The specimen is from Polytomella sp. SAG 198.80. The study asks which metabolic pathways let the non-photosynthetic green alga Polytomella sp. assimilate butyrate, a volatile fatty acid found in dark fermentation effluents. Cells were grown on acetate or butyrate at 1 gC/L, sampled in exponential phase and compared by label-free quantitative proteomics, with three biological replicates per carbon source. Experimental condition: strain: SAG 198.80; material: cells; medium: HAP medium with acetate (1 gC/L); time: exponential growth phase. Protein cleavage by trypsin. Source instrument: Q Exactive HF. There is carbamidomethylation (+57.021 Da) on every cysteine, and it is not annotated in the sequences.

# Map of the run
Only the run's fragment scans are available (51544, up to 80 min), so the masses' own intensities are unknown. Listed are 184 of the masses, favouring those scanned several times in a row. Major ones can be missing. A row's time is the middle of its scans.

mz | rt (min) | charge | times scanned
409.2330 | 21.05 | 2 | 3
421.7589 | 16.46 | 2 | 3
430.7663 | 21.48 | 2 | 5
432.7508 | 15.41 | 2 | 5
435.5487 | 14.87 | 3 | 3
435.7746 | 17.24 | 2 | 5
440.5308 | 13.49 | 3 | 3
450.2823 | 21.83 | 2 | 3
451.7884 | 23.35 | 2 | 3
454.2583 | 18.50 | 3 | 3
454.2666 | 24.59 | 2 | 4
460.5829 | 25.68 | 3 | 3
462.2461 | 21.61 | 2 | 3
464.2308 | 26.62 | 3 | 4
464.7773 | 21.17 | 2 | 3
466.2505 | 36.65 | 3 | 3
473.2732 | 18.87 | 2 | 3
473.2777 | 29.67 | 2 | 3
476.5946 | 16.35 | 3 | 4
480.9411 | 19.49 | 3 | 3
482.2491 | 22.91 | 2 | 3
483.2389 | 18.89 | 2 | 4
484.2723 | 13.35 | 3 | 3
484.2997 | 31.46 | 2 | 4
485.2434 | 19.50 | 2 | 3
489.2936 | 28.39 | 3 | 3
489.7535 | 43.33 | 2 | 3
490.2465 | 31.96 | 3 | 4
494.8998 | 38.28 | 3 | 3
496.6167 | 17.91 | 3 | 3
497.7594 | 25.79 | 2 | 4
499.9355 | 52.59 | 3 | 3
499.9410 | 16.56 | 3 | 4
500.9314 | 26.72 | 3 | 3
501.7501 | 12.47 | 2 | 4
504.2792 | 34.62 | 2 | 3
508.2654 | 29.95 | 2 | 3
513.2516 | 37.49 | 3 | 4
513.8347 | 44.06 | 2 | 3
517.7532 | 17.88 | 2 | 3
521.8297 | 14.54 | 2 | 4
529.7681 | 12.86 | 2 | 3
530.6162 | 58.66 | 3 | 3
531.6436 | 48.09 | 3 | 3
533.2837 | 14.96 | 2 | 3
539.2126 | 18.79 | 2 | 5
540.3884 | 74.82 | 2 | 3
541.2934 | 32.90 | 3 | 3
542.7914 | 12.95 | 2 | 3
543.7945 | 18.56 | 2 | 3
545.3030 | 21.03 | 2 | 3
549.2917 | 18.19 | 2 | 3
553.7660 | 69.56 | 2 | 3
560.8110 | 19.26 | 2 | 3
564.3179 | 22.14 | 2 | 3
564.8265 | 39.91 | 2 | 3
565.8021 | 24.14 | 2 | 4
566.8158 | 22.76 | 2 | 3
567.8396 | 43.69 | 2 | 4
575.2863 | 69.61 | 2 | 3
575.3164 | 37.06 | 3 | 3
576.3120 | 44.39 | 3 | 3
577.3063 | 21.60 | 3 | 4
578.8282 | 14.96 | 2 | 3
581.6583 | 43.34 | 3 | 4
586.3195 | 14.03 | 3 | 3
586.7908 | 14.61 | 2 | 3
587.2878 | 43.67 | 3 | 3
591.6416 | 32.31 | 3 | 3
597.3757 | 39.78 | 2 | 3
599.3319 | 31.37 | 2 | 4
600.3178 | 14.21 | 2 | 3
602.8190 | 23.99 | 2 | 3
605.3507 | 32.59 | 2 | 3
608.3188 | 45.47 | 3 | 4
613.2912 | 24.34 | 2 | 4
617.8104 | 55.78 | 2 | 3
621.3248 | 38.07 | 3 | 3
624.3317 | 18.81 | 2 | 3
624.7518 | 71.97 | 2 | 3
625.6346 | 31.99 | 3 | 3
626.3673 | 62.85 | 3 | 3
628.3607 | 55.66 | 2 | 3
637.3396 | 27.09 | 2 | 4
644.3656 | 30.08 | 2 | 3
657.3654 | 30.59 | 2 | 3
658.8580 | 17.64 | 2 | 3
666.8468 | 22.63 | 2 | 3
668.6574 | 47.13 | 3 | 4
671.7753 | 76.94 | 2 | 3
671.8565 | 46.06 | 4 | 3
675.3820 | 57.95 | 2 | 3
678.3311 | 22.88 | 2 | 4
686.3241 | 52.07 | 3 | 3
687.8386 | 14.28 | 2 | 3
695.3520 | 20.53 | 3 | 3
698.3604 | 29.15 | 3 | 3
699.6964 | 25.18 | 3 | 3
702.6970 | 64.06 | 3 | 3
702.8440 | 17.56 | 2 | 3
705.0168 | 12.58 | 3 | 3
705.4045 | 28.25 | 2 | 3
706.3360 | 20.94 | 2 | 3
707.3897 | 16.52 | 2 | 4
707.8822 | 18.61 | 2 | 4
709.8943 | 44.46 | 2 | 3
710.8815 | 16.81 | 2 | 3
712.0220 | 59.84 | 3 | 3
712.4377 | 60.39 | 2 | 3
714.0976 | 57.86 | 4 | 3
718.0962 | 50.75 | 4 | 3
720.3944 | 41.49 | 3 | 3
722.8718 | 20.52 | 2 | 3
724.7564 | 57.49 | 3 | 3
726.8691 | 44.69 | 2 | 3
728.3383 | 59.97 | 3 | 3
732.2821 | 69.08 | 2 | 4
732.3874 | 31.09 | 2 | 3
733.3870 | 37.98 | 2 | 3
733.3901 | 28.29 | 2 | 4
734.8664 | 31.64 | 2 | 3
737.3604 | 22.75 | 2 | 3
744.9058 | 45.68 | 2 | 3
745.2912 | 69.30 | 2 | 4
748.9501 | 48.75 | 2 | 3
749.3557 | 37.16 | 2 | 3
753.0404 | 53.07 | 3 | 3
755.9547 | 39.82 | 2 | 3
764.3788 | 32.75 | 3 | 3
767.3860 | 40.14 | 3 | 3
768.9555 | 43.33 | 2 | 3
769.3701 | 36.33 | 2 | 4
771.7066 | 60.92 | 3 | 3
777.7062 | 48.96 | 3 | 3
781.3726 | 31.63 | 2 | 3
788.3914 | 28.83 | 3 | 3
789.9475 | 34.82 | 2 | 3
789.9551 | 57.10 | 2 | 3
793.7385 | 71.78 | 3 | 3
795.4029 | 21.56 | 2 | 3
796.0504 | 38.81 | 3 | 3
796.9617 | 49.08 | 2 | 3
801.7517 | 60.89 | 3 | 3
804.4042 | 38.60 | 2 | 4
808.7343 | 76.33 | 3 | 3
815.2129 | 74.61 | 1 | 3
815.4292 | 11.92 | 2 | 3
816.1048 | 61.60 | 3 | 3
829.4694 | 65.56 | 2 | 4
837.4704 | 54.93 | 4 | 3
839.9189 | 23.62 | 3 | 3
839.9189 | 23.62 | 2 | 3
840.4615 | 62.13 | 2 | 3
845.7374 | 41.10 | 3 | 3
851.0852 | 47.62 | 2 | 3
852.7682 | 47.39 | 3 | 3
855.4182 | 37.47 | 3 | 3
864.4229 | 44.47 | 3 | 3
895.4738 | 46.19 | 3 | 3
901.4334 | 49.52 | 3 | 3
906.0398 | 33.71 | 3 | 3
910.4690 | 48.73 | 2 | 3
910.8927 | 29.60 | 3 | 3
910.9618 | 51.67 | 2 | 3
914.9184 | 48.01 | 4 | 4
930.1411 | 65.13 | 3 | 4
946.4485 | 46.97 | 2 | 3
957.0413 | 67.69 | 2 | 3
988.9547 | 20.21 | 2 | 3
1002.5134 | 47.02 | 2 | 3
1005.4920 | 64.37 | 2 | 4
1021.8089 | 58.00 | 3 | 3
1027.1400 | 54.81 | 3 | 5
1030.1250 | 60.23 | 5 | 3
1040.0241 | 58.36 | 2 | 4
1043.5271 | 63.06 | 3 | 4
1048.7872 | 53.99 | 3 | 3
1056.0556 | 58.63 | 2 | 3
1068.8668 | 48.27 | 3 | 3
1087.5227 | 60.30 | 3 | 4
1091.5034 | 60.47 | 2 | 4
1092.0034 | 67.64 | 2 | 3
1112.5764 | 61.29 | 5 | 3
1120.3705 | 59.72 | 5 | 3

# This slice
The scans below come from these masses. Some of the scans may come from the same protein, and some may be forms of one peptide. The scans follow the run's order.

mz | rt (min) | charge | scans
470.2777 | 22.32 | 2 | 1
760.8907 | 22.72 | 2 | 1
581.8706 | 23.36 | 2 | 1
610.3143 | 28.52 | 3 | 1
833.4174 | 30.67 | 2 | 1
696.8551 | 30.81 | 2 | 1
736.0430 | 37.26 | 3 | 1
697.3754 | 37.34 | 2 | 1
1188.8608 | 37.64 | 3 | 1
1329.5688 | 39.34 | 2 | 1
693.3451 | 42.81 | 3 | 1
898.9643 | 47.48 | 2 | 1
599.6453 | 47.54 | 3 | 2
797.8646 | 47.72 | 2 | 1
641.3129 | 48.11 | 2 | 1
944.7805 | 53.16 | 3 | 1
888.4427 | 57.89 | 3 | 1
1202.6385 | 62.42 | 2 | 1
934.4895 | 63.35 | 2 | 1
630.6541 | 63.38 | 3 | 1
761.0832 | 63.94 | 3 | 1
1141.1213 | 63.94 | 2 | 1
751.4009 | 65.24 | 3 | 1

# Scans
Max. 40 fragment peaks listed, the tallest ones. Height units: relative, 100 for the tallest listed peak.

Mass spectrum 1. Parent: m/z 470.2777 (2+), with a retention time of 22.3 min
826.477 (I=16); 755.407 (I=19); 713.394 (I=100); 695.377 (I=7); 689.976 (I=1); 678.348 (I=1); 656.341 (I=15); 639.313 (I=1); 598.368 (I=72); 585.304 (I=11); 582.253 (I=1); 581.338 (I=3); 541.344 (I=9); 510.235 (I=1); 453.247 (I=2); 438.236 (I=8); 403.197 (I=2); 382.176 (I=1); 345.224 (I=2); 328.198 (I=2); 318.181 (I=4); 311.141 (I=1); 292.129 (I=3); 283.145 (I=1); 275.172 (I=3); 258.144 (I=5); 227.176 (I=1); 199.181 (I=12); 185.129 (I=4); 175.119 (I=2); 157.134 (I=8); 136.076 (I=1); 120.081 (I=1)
Labelled peaks: 175.119 [y1], 345.224 [y3], 541.344 [y5], 598.368 [y6], 713.394 [y7], 826.477 [y8], 227.176 [b2], 328.198 [y3-NH3], 581.338 [y6-NH3], 695.377 [y7-H2O], 199.181 [a2]
First choice: LIDGPVGLR
How sure: probable, 90%
Could also be: none
From: TOG domain-containing protein (PPAR00522_LOCUS16125, A0A7S0VCH6, Polytomella parva)

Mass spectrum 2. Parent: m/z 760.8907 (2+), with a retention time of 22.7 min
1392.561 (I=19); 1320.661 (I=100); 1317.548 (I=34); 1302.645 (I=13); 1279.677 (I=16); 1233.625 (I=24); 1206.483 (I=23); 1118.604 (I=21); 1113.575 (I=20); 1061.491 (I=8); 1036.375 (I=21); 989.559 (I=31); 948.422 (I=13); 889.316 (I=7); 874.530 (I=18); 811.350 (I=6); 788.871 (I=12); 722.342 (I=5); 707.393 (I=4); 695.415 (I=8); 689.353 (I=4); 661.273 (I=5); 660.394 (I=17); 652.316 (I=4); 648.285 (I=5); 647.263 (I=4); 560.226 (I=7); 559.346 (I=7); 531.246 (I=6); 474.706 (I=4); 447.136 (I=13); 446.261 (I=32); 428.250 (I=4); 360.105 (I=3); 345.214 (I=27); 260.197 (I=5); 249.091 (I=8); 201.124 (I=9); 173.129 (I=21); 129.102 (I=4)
Labelled peaks: 345.214 [y3], 446.261 [y4], 559.346 [y5], 660.394 [y6], 874.530 [y8], 989.559 [y9], 1118.604 [y10], 1233.625 [y11], 1320.661 [y12], 201.124 [b2], 647.263 [b6], 129.102 [y1-H2O], 428.250 [y4-H2O], 1302.645 [y12-H2O], 652.316 [y12-NH3 2+], 173.129 [a2], 360.105 [internal DED], 447.136 [internal SDED]
First choice: SLSDEDITTITPTK
How sure: secure, 99%
Could also be: none
From: ADP-ribosylation factor-like protein 3 (PPAR00522_LOCUS6771, A0A7S0YB38, Polytomella parva)

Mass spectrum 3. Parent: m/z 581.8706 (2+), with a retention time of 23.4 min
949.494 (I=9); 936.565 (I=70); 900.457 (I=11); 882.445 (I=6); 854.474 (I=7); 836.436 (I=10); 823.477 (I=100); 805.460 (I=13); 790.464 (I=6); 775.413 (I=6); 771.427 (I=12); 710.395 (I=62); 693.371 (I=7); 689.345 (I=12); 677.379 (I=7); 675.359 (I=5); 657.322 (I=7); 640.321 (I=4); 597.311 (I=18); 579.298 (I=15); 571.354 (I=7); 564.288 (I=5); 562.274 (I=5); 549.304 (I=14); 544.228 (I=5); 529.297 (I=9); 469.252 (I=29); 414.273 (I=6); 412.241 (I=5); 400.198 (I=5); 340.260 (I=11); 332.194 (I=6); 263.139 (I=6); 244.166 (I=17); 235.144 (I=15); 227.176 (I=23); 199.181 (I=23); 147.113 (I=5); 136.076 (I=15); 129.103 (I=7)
Labelled peaks: 147.113 [y1], 332.194 [y3], 469.252 [y4], 597.311 [y5], 710.395 [y6], 823.477 [y7], 412.241 [y7 2+], 936.565 [y8], 227.176 [b2], 340.260 [b3], 129.103 [y1-H2O], 693.371 [y6-NH3], 199.181 [a2]
First choice: LLILLQHGQK
How sure: secure, 99%
Could also be: none
From: TOG domain-containing protein (PPAR00522_LOCUS16125, A0A7S0VCH6, Polytomella parva)

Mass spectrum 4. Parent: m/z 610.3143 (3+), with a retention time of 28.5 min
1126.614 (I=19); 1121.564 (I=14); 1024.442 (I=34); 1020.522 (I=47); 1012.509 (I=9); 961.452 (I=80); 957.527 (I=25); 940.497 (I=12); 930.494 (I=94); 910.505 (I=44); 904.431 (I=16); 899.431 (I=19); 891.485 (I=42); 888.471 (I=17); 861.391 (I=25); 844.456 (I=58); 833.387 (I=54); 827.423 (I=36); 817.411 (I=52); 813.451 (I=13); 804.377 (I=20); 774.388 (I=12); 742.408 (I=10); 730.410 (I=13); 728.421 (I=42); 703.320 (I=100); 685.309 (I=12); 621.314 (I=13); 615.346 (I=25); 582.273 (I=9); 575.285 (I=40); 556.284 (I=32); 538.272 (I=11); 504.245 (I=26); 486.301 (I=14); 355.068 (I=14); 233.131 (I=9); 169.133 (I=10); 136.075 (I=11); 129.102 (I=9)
Labelled peaks: 575.285 [y6], 817.411 [y8], 930.494 [y9], 1126.614 [y11], 556.284 [b5], 703.320 [b6], 899.431 [b8], 538.272 [b5-H2O], 685.309 [b6-H2O]
First choice: HFATVM[Oxidation]PVLLEGAANSR
How sure: probable, 90%
Could also be: none
From: TOG domain-containing protein (PPAR00522_LOCUS16125, A0A7S0VCH6, Polytomella parva)

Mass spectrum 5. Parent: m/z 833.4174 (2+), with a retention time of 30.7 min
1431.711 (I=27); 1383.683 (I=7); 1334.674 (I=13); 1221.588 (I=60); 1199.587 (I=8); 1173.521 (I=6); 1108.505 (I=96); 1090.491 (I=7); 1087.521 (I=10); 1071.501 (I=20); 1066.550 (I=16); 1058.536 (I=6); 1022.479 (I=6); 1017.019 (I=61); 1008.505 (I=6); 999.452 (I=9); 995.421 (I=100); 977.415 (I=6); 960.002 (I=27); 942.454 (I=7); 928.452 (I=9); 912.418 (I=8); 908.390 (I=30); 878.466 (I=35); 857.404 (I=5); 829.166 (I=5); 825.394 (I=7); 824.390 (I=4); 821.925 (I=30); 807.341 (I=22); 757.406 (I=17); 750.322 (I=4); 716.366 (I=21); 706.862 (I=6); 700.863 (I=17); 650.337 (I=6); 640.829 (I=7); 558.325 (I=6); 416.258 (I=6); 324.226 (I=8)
Labelled peaks: 750.322 [y6], 807.341 [y7], 908.390 [y8], 995.421 [y9], 1108.505 [y10], 1221.588 [y11], 1334.674 [y12], 1431.711 [y13], 716.366 [y13 2+], 558.325 [b5], 977.415 [y9-H2O], 1090.491 [y10-H2O], 324.226 [internal PLL]
First choice: YAPLLLSTGTSEEER
How sure: secure, 99%
Could also be: none
From: TOG domain-containing protein (PPAR00522_LOCUS16125, A0A7S0VCH6, Polytomella parva)

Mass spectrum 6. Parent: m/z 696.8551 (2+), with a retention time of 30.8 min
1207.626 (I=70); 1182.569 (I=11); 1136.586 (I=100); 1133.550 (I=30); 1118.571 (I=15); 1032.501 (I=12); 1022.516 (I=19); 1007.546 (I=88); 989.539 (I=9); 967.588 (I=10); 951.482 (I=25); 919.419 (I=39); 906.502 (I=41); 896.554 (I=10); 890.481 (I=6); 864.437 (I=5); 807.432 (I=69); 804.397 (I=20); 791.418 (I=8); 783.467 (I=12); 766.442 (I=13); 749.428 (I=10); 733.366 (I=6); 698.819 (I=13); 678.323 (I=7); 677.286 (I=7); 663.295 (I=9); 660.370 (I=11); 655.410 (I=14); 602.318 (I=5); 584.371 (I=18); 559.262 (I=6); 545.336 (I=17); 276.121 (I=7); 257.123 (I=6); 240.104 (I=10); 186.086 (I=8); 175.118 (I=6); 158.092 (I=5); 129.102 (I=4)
Labelled peaks: 175.118 [y1], 545.336 [y4], 660.370 [y5], 807.432 [y6], 906.502 [y7], 1007.546 [y8], 1136.586 [y9], 1207.626 [y10], 186.086 [b2], 257.123 [b3], 989.539 [y8-H2O], 1118.571 [y9-H2O], 158.092 [a2]
First choice: NAAETVFDELKR
How sure: secure, 99%
Could also be: none
From: TOG domain-containing protein (PPAR00522_LOCUS16125, A0A7S0VCH6, Polytomella parva)
Likely also present: AFGM[Oxidation]AIQAPLAGVK (2+, m/z 695.38): 584.371 [y6], 655.410 [y7], 783.467 [y8], 896.554 [y9], 967.588 [y10]

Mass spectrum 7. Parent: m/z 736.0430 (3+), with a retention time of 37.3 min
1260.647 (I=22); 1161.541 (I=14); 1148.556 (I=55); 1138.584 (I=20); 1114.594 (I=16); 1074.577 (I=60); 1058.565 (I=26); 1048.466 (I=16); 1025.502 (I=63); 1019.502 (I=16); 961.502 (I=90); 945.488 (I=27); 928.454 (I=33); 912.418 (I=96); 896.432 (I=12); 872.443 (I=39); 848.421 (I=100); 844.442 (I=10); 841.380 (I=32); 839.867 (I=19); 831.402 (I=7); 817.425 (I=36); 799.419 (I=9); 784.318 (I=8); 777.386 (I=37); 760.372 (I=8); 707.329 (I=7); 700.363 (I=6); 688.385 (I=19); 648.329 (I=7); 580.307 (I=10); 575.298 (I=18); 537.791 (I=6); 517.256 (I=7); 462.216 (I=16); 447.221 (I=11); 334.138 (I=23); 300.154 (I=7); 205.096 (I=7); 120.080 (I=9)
Labelled peaks: 462.216 [y4], 575.298 [y5], 688.385 [y6], 817.425 [y7], 945.488 [y8], 1058.565 [y9], 872.443 [b7], 1019.502 [b8], 1148.556 [b9], 799.419 [y7-H2O], 928.454 [y8-NH3], 831.402 [y14-H2O 2+], 844.442 [a7], 300.154 [internal LGE], 120.080 [Imm-F]
First choice: KRLEESEFELQELLGEEK
How sure: probable, 90%
Could also be: none
From: ADP-ribosylation factor-like protein 3 (PPAR00522_LOCUS6771, A0A7S0YB38, Polytomella parva)

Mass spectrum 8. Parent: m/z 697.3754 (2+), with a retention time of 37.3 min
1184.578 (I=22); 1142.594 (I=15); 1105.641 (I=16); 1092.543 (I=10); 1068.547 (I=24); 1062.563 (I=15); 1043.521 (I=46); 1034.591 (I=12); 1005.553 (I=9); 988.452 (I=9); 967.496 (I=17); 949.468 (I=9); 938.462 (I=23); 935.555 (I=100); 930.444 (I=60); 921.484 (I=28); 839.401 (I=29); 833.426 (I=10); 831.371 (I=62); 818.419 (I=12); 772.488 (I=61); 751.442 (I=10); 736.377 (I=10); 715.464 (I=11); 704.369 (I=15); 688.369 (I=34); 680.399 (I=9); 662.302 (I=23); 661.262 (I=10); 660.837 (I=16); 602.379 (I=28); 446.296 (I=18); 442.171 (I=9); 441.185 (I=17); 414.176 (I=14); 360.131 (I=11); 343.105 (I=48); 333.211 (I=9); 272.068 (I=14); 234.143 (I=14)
Labelled peaks: 234.143 [y2], 333.211 [y3], 446.296 [y4], 602.379 [y6], 715.464 [y7], 772.488 [y8], 935.555 [y9], 1105.641 [y11], 360.131 [b3], 272.068 [b2-NH3], 343.105 [b3-NH3], 441.185 [b4-H2O], 442.171 [b4-NH3], 661.262 [b6-H2O], 831.371 [b8-H2O], 930.444 [b9-H2O], 1043.521 [b10-H2O], 1142.594 [b11-H2O], 688.369 [precursor-H2O 2+]
First choice: QCAVYGLGVLVSK
How sure: secure, 99%
Could also be: none
From: TOG domain-containing protein (PPAR00522_LOCUS16125, A0A7S0VCH6, Polytomella parva)

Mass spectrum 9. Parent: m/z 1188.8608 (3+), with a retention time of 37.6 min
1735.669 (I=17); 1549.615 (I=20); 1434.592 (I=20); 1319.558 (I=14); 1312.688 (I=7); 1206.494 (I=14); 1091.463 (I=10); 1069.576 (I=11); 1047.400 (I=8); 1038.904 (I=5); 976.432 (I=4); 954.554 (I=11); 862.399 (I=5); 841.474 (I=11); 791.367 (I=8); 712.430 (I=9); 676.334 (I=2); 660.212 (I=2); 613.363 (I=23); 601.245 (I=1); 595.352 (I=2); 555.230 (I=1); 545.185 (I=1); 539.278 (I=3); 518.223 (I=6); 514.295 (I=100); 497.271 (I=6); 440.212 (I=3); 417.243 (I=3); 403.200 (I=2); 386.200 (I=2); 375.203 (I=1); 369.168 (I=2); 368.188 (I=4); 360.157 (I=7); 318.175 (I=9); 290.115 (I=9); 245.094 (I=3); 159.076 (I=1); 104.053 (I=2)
Labelled peaks: 318.175 [y3], 417.243 [y4], 514.295 [y5], 613.363 [y6], 712.430 [y7], 841.474 [y8], 954.554 [y9], 1069.576 [y10], 159.076 [b2], 290.115 [b3], 403.200 [b4], 518.223 [b5], 497.271 [y5-NH3], 375.203 [a4], 360.157 [internal MLD], 368.188 [internal PVGN], 440.212 [internal PDVQ], 539.278 [internal PDVQV], 676.334 [internal PDVQVH], 104.053 [Imm-M]
First choice: SAMLDPDVQVHDANDDLDDADDQDLEVVPVGNK
How sure: probable, 90%
Could also be: none
From: TOG domain-containing protein (PPAR00522_LOCUS16125, A0A7S0VCH6, Polytomella parva)

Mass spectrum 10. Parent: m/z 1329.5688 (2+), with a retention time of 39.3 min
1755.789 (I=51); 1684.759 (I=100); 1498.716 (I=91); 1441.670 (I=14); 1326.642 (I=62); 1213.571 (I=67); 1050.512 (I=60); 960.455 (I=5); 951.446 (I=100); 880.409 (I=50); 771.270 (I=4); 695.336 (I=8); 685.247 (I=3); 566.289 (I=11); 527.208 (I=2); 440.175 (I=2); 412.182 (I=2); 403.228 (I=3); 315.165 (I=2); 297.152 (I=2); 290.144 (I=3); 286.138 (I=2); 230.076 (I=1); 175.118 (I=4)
Labelled peaks: 175.118 [y1], 290.144 [y2], 403.228 [y3], 566.289 [y4], 695.336 [y5], 880.409 [y7], 951.446 [y8], 1050.512 [y9], 1213.571 [y10], 1326.642 [y11], 1441.670 [y12], 1498.716 [y13], 1684.759 [y15], 1755.789 [y16], 230.076 [b3], 440.175 [b5-H2O], 527.208 [b6-H2O], 771.270 [b8-NH3], 286.138 [internal DGL]
First choice: GDGLDSNEDAGEGDLYVAGQEYLDR
How sure: secure, 99%
Could also be: none
From: TOG domain-containing protein (PPAR00522_LOCUS16125, A0A7S0VCH6, Polytomella parva)

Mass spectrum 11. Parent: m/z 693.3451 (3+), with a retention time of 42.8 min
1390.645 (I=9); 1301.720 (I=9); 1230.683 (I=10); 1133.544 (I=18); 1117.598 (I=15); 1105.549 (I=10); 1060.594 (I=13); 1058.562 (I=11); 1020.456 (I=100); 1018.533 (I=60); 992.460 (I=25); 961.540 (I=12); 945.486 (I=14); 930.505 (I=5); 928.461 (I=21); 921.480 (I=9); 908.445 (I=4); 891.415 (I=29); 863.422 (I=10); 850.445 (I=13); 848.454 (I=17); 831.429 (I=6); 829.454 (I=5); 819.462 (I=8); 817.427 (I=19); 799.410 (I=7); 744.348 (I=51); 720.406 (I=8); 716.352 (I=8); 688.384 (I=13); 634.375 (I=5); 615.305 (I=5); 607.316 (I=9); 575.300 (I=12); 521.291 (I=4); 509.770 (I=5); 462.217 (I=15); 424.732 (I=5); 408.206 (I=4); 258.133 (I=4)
Against scan 7, this peptide measures about 128.09 Da lighter. Recurring here: scan 7's y4, y5, y6, y7, y8 and y9. Moved by the same mass: that scan's b7 to 744.348 (b6 here), b8 to 891.415 (b7 here), b9 to 1020.456 (b8 here).
Labelled peaks: 462.217 [y4], 575.300 [y5], 688.384 [y6], 817.427 [y7], 945.486 [y8], 1058.562 [y9], 615.305 [b5], 744.348 [b6], 891.415 [b7], 1020.456 [b8], 1133.544 [b9], 1390.645 [b11], 799.410 [y7-H2O], 928.461 [y8-NH3], 716.352 [a6], 863.422 [a7], 992.460 [a8], 1105.549 [a9]
First choice: RLEESEFELQELLGEEK
How sure: secure, 99%
Could also be: none
From: ADP-ribosylation factor-like protein 3 (PPAR00522_LOCUS6771, A0A7S0YB38, Polytomella parva)
Likely also present: LQDIGLHAIVPASELLSSSK (3+, m/z 693.38): 408.206 [y4], 521.291 [y5], 634.375 [y6], 848.454 [b8], 850.445 [y8], 921.480 [y9], 961.540 [b9], 1018.533 [y10], 1117.598 [y11], 1230.683 [y12], 1301.720 [y13]

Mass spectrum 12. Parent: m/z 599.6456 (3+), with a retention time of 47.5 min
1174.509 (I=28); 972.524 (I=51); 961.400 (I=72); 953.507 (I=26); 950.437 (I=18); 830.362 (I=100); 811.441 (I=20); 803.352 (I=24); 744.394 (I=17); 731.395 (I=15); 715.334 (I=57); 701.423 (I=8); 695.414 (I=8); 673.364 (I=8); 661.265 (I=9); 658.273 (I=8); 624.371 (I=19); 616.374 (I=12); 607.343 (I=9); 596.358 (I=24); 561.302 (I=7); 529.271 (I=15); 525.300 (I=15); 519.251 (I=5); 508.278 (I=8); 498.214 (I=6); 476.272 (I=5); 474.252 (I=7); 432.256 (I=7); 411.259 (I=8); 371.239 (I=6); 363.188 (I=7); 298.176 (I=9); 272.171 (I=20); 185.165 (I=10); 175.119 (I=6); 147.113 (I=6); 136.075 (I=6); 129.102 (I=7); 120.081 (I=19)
Labelled peaks: 175.119 [y1], 272.171 [y2], 529.271 [y4], 715.334 [y6], 830.362 [y7], 961.400 [y8], 1174.509 [y10], 185.165 [a2], 298.176 [internal PSL], 411.259 [internal PSLL], 525.300 [internal PSLLN], 624.371 [internal PSLLNV]
First choice: LVPSLLNVMDDAQEPR
How sure: probable, 90%
Could also be: none
From: TOG domain-containing protein (PPAR00522_LOCUS16125, A0A7S0VCH6, Polytomella parva)
Likely also present: RTLPQVEEIDAILSGR (3+, m/z 599.66): 371.239 [b3], 432.256 [y4], 616.374 [y6], 695.414 [b6], 953.507 [b8]

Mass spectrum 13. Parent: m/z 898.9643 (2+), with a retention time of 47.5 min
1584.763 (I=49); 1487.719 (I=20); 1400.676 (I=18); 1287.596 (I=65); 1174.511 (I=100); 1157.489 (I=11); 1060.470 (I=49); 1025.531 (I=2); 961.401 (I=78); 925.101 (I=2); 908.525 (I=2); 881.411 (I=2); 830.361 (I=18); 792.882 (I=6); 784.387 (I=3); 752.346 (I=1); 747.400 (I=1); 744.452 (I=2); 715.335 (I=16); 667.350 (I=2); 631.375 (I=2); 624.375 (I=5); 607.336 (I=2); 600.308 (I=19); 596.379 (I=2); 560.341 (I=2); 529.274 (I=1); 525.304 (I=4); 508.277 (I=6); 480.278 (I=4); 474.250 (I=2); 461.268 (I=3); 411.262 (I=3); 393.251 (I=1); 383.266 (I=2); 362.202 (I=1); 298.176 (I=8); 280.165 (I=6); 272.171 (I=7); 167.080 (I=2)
Same neutral mass as scan 12, in a different charge state and at about the same time. The peaks in common include that scan's y2, y4, y6, y7, y8 and y10.
Labelled peaks: 272.171 [y2], 529.274 [y4], 600.308 [y5], 715.335 [y6], 830.361 [y7], 961.401 [y8], 1060.470 [y9], 1174.511 [y10], 1287.596 [y11], 1400.676 [y12], 1487.719 [y13], 1584.763 [y14], 792.882 [y14 2+], 1157.489 [y10-NH3], 280.165 [internal PSL-H2O], 298.176 [internal PSL], 411.262 [internal PSLL], 525.304 [internal PSLLN]
First choice: LVPSLLNVMDDAQEPR
How sure: secure, 99%
Could also be: none
From: TOG domain-containing protein (PPAR00522_LOCUS16125, A0A7S0VCH6, Polytomella parva)

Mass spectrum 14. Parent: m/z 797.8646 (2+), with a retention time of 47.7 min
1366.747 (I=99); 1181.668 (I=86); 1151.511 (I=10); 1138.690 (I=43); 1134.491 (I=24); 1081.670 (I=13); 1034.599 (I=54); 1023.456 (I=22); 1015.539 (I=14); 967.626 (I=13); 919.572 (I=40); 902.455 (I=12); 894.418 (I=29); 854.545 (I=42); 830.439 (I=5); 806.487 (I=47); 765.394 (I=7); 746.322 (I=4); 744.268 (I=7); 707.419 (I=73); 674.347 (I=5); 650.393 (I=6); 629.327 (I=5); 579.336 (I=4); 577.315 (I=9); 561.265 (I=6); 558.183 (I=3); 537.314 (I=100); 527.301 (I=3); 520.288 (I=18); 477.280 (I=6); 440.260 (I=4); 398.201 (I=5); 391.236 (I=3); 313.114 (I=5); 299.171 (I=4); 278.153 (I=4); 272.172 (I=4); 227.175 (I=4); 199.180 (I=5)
Labelled peaks: 278.153 [y2], 391.236 [y3], 577.315 [y4], 894.418 [y7], 1023.456 [y8], 1151.511 [y9], 1134.491 [y9-NH3], 313.114 [b4-H2O]
First choice: EGSGLQEGMEWLMK
How sure: probable, 90%
Could also be: none
From: ADP-ribosylation factor-like protein 3 (PPAR00522_LOCUS6771, A0A7S0YB38, Polytomella parva)

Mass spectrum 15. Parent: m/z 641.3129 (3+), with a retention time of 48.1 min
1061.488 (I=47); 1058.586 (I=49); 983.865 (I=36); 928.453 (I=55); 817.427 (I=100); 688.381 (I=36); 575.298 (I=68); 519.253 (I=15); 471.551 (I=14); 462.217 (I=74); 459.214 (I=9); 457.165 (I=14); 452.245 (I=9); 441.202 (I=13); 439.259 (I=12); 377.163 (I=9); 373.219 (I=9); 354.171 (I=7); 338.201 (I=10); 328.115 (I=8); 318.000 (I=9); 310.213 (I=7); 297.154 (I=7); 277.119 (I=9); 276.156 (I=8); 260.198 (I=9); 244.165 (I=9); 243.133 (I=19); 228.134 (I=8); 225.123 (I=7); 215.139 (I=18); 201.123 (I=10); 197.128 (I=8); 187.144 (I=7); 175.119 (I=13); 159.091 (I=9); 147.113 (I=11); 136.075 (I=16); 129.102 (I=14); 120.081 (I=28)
Against scan 11, this peptide measures about 156.10 Da lighter. The peaks in common include scan 11's y4, y5, y6, y7 and y9. Moved by the same mass: that scan's b5 to 459.214 (b4 here).
Labelled peaks: 147.113 [y1], 276.156 [y2], 462.217 [y4], 575.298 [y5], 688.381 [y6], 817.427 [y7], 1058.586 [y9], 243.133 [b2], 459.214 [b4], 129.102 [y1-H2O], 928.453 [y8-NH3], 225.123 [b2-H2O], 354.171 [b3-H2O], 441.202 [b4-H2O], 215.139 [a2], 277.119 [internal EF], 120.081 [Imm-F]
First choice: LEESEFELQELLGEEK
How sure: secure, 99%
Could also be: none
From: ADP-ribosylation factor-like protein 3 (PPAR00522_LOCUS6771, A0A7S0YB38, Polytomella parva)

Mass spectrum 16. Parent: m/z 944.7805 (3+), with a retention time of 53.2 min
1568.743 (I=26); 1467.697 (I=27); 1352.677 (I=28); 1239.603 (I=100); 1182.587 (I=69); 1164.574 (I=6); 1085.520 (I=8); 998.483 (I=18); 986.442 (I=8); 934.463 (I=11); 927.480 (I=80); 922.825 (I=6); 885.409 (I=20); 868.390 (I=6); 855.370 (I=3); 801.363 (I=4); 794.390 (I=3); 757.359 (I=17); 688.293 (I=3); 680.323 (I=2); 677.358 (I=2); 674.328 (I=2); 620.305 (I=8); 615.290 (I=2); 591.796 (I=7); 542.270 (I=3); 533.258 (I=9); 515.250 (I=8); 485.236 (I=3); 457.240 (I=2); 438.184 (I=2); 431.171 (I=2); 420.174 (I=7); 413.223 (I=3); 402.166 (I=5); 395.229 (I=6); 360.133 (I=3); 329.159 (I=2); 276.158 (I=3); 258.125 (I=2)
Labelled peaks: 413.223 [y3], 542.270 [y4], 757.359 [y6], 885.409 [y7], 998.483 [y8], 1085.520 [y9], 1182.587 [y10], 591.796 [y10 2+], 1239.603 [y11], 620.305 [y11 2+], 1352.677 [y12], 1467.697 [y13], 1568.743 [y14], 258.125 [b2], 329.159 [b3], 688.293 [b6], 801.363 [b7], 986.442 [b9], 868.390 [y7-NH3], 1164.574 [y10-H2O], 360.133 [internal ACQ], 431.171 [internal AACQ], 457.240 [internal LQSQ]
First choice: WAACQALGQMFTDLGPSLQSQEHTR
How sure: secure, 99%
Could also be: none
From: TOG domain-containing protein (PPAR00522_LOCUS16125, A0A7S0VCH6, Polytomella parva)

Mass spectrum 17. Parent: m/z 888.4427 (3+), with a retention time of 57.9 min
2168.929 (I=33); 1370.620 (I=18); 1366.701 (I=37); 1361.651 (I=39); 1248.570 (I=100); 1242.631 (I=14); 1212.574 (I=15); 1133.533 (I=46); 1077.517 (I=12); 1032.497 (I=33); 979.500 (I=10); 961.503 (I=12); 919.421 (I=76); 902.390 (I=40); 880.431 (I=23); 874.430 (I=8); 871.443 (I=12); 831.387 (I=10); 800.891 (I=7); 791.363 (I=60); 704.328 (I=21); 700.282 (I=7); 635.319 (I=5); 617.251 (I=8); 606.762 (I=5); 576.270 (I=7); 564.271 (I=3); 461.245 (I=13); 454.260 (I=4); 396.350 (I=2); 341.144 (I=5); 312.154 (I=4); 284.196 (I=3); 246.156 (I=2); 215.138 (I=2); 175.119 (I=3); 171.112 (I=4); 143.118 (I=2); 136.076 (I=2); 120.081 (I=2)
Labelled peaks: 175.119 [y1], 246.156 [y2], 461.245 [y4], 576.270 [y5], 704.328 [y6], 791.363 [y7], 919.421 [y8], 1032.497 [y9], 1133.533 [y10], 1248.570 [y11], 1361.651 [y12], 171.112 [b2], 284.196 [b3], 902.390 [y8-NH3], 454.260 [b5-H2O], 143.118 [a2], 215.138 [internal IT], 341.144 [internal PEN], 617.251 [internal PENFE], 120.081 [Imm-F]
First choice: AVITSPENFETLIDTLQSQDNTAR
How sure: secure, 99%
Could also be: none
From: TOG domain-containing protein (PPAR00522_LOCUS16125, A0A7S0VCH6, Polytomella parva)

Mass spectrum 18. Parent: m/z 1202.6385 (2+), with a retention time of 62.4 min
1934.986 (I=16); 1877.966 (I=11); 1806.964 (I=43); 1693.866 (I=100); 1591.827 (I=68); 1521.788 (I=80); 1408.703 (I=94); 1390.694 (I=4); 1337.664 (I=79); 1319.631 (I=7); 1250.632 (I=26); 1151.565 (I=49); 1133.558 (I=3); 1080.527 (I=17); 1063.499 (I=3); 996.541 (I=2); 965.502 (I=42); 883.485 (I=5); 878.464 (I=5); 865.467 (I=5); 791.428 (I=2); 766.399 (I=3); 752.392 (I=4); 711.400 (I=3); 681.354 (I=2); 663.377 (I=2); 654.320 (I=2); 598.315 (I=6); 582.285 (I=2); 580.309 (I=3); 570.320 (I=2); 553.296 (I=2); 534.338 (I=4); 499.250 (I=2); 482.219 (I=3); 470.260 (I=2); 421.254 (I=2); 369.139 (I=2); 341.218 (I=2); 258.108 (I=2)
Labelled peaks: 421.254 [y3], 534.338 [y4], 663.377 [y5], 878.464 [y7], 965.502 [y8], 1080.527 [y9], 1151.565 [y10], 1250.632 [y11], 1337.664 [y12], 1408.703 [y13], 1521.788 [y14], 1693.866 [y16], 1806.964 [y17], 341.218 [b3], 470.260 [b4], 598.315 [b6], 711.400 [b7], 883.485 [b9], 1063.499 [y9-NH3], 1133.558 [y10-H2O], 1390.694 [y13-H2O], 752.392 [y14-H2O 2+], 580.309 [b6-H2O], 865.467 [b9-H2O], 570.320 [a6], 258.108 [internal QE]
First choice: IVQEGALTALASVADSSQELFVR
How sure: secure, 99%
Could also be: none
From: TOG domain-containing protein (PPAR00522_LOCUS16125, A0A7S0VCH6, Polytomella parva)

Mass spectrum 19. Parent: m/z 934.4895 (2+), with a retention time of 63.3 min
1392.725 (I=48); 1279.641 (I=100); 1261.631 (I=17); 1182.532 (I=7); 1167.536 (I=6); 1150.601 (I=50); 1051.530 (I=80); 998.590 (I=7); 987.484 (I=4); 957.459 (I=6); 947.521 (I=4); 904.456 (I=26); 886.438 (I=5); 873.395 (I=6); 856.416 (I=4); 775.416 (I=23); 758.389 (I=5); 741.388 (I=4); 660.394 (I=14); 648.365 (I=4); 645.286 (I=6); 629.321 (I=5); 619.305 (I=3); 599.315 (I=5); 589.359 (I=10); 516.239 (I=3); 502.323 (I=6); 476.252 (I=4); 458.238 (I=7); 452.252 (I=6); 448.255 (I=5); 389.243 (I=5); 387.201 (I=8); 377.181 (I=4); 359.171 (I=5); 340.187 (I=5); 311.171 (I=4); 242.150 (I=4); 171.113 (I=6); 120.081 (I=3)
Labelled peaks: 389.243 [y3], 502.323 [y4], 589.359 [y5], 660.394 [y6], 775.416 [y7], 904.456 [y8], 1051.530 [y9], 1150.601 [y10], 1392.725 [y12], 171.113 [b2], 242.150 [b3], 476.252 [b5], 758.389 [y7-NH3], 311.171 [b4-H2O], 458.238 [b5-H2O], 448.255 [a5], 377.181 [internal AASF], 120.081 [Imm-F]
First choice: VAASFIEVFEDASLLEK
How sure: secure, 99%
Could also be: none
From: TOG domain-containing protein (PPAR00522_LOCUS16125, A0A7S0VCH6, Polytomella parva)

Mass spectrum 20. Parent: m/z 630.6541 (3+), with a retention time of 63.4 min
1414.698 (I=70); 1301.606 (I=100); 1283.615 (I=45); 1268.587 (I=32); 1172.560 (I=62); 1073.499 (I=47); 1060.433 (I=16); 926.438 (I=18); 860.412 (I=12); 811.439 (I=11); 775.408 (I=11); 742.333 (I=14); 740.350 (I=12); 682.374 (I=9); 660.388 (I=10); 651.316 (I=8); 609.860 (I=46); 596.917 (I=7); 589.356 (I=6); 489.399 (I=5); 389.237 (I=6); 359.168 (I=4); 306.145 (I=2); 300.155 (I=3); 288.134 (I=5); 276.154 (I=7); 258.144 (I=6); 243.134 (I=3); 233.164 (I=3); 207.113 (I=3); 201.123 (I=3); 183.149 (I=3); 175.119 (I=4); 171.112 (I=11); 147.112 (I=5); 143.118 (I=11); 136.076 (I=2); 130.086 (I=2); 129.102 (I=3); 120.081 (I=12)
Against scan 19, this peptide measures about 21.98 Da heavier. Recurring here: scan 19's b2, y3, y5, y6 and y7. Moved by the same mass: that scan's y8 to 926.438, y9 to 1073.499, y10 to 1172.560, y12 to 1414.698.
Labelled peaks: 147.112 [y1], 276.154 [y2], 389.237 [y3], 589.356 [y5], 660.388 [y6], 775.408 [y7], 926.438 [y8], 1073.499 [y9], 1172.560 [y10], 651.316 [y11 2+], 1414.698 [y12], 860.412 [y15 2+], 171.112 [b2], 1301.606 [b12], 129.102 [y1-H2O], 130.086 [y1-NH3], 258.144 [y2-H2O], 1283.615 [b12-H2O], 143.118 [a2], 201.123 [internal SL], 243.134 [internal IE], 288.134 [internal ASF-H2O], 306.145 [internal ASF], 120.081 [Imm-F]
First choice: VAASFIEVFEDASLLEK plus a sodium ion in place of a proton (+21.982 Da), site not determined
How sure: probable, 90%
Could also be: none
From: TOG domain-containing protein (PPAR00522_LOCUS16125, A0A7S0VCH6, Polytomella parva)

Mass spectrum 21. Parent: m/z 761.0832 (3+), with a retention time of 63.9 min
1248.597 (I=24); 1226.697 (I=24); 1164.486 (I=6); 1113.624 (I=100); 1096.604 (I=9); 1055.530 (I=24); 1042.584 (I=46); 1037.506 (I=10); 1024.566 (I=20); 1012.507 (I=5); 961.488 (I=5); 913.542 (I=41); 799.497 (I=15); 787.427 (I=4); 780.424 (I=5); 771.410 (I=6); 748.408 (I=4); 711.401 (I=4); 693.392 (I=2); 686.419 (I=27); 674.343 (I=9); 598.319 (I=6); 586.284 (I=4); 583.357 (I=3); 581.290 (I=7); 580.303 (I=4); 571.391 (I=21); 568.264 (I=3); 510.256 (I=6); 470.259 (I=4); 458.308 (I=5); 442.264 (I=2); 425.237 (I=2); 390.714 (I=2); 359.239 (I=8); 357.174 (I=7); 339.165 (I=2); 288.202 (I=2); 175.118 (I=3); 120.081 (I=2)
Labelled peaks: 175.118 [y1], 288.202 [y2], 359.239 [y3], 458.308 [y4], 571.391 [y5], 686.419 [y6], 799.497 [y7], 913.542 [y8], 1042.584 [y9], 1113.624 [y10], 1226.697 [y11], 357.174 [b3], 470.259 [b4], 598.319 [b6], 711.401 [b7], 1055.530 [b11], 1024.566 [y9-H2O], 1096.604 [y10-NH3], 339.165 [b3-H2O], 510.256 [b5-NH3], 580.303 [b6-H2O], 581.290 [b6-NH3], 693.392 [b7-H2O], 780.424 [b8-H2O], 442.264 [a4]
First choice: QDLIGALSAGEIAENLDLVAIR
How sure: secure, 99%
Could also be: none
From: ADP-ribosylation factor-like protein 3 (PPAR00522_LOCUS6771, A0A7S0YB38, Polytomella parva)

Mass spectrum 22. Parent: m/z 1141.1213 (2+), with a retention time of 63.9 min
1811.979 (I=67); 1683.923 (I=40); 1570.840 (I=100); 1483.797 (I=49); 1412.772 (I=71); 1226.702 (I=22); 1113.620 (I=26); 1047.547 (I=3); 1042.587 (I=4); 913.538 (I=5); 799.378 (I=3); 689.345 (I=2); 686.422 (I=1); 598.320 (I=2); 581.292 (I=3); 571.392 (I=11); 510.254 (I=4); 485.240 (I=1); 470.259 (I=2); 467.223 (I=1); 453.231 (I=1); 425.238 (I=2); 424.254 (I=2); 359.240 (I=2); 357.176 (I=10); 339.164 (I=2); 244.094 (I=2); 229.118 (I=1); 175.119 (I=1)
The same neutral mass as scan 21, at another charge and at about the same time. Shared peaks include that scan's y1, y3, y5, y6, y8, y9, y10 and y11.
Labelled peaks: 175.119 [y1], 359.240 [y3], 571.392 [y5], 686.422 [y6], 913.538 [y8], 1042.587 [y9], 1113.620 [y10], 1226.702 [y11], 1412.772 [y13], 1483.797 [y14], 1570.840 [y15], 1683.923 [y16], 1811.979 [y18], 244.094 [b2], 357.176 [b3], 470.259 [b4], 598.320 [b6], 339.164 [b3-H2O], 453.231 [b4-NH3], 510.254 [b5-NH3], 581.292 [b6-NH3], 229.118 [internal DL]
First choice: QDLIGALSAGEIAENLDLVAIR
How sure: secure, 99%
Could also be: none
From: ADP-ribosylation factor-like protein 3 (PPAR00522_LOCUS6771, A0A7S0YB38, Polytomella parva)

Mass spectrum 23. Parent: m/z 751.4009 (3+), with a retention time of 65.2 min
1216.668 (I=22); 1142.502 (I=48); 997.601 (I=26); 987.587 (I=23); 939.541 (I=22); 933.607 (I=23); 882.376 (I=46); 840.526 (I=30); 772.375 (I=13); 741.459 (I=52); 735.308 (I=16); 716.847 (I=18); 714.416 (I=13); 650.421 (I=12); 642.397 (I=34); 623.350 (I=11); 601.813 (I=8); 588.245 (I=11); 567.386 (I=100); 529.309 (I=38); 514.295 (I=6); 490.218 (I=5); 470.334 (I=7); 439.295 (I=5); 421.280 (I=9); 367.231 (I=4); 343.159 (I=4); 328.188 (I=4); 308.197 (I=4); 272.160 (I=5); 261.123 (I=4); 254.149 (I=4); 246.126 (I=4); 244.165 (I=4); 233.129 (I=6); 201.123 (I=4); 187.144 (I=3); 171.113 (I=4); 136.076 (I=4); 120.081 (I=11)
Labelled peaks: 187.144 [y3 2+], 470.334 [y4], 567.386 [y5], 714.416 [y6], 997.601 [y9], 588.245 [b5], 735.308 [b6], 882.376 [b7], 1142.502 [b9], 650.421 [y6-CH4SO], 933.607 [y9-CH4SO], 246.126 [a2], 171.113 [internal LG], 233.129 [internal PY-CO], 261.123 [internal PY], 308.197 [internal PPL], 421.280 [internal PPLL], 120.081 [Imm-F], 136.076 [Imm-Y]
First choice: CLGQEFFPYLAIVM[Oxidation]PPLLK
How sure: secure, 99%
Could also be: none
From: TOG domain-containing protein (PPAR00522_LOCUS16125, A0A7S0VCH6, Polytomella parva)

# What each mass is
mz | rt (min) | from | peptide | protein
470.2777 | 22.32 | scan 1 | LIDGPVGLR | TOG domain-containing protein (A0A7S0VCH6)
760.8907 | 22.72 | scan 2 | SLSDEDITTITPTK | ADP-ribosylation factor-like protein 3 (A0A7S0YB38)
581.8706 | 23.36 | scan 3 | LLILLQHGQK | TOG domain-containing protein (A0A7S0VCH6)
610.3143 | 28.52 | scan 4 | HFATVM[Oxidation]PVLLEGAANSR | TOG domain-containing protein (A0A7S0VCH6)
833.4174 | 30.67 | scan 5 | YAPLLLSTGTSEEER | TOG domain-containing protein (A0A7S0VCH6)
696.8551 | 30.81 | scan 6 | NAAETVFDELKR | TOG domain-containing protein (A0A7S0VCH6)
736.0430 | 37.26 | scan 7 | KRLEESEFELQELLGEEK | ADP-ribosylation factor-like protein 3 (A0A7S0YB38)
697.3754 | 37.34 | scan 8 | QCAVYGLGVLVSK | TOG domain-containing protein (A0A7S0VCH6)
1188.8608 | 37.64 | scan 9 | SAMLDPDVQVHDANDDLDDADDQDLEVVPVGNK | TOG domain-containing protein (A0A7S0VCH6)
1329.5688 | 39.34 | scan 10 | GDGLDSNEDAGEGDLYVAGQEYLDR | TOG domain-containing protein (A0A7S0VCH6)
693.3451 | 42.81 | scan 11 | RLEESEFELQELLGEEK | ADP-ribosylation factor-like protein 3 (A0A7S0YB38)
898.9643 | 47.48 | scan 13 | LVPSLLNVMDDAQEPR | TOG domain-containing protein (A0A7S0VCH6)
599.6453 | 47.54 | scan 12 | LVPSLLNVMDDAQEPR | TOG domain-containing protein (A0A7S0VCH6)
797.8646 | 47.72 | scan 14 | EGSGLQEGMEWLMK | ADP-ribosylation factor-like protein 3 (A0A7S0YB38)
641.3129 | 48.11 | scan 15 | LEESEFELQELLGEEK | ADP-ribosylation factor-like protein 3 (A0A7S0YB38)
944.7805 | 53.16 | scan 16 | WAACQALGQMFTDLGPSLQSQEHTR | TOG domain-containing protein (A0A7S0VCH6)
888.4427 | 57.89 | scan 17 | AVITSPENFETLIDTLQSQDNTAR | TOG domain-containing protein (A0A7S0VCH6)
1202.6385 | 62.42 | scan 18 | IVQEGALTALASVADSSQELFVR | TOG domain-containing protein (A0A7S0VCH6)
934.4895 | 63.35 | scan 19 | VAASFIEVFEDASLLEK | TOG domain-containing protein (A0A7S0VCH6)
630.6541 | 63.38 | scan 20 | VAASFIEVFEDASLLEK with a sodium ion in place of a proton (+21.982 Da) (unlocalised) | TOG domain-containing protein (A0A7S0VCH6)
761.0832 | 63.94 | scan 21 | QDLIGALSAGEIAENLDLVAIR | ADP-ribosylation factor-like protein 3 (A0A7S0YB38)
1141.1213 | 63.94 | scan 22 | QDLIGALSAGEIAENLDLVAIR | ADP-ribosylation factor-like protein 3 (A0A7S0YB38)
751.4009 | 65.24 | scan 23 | CLGQEFFPYLAIVM[Oxidation]PPLLK | TOG domain-containing protein (A0A7S0VCH6)

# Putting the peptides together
- Scans 1, 3, 4, 5, 6, 8, 9, 10, 12, 13, 16, 17, 18, 19, 20 and 23: 14 peptides of TOG domain-containing protein (PPAR00522_LOCUS16125, A0A7S0VCH6, Polytomella parva). These scans cover residues 8-43, 202-218, 336-360, 434-474, 506-538, 621-672, 893-907, 928-944, 950-962 and 1077-1085 of its 1150 residues.
- Scans 2, 7, 11, 14, 15, 21 and 22: 6 peptides of ADP-ribosylation factor-like protein 3 (PPAR00522_LOCUS6771, A0A7S0YB38, Polytomella parva). These scans cover residues 35-48, 97-114, 127-148 and 161-174 of its 177 residues.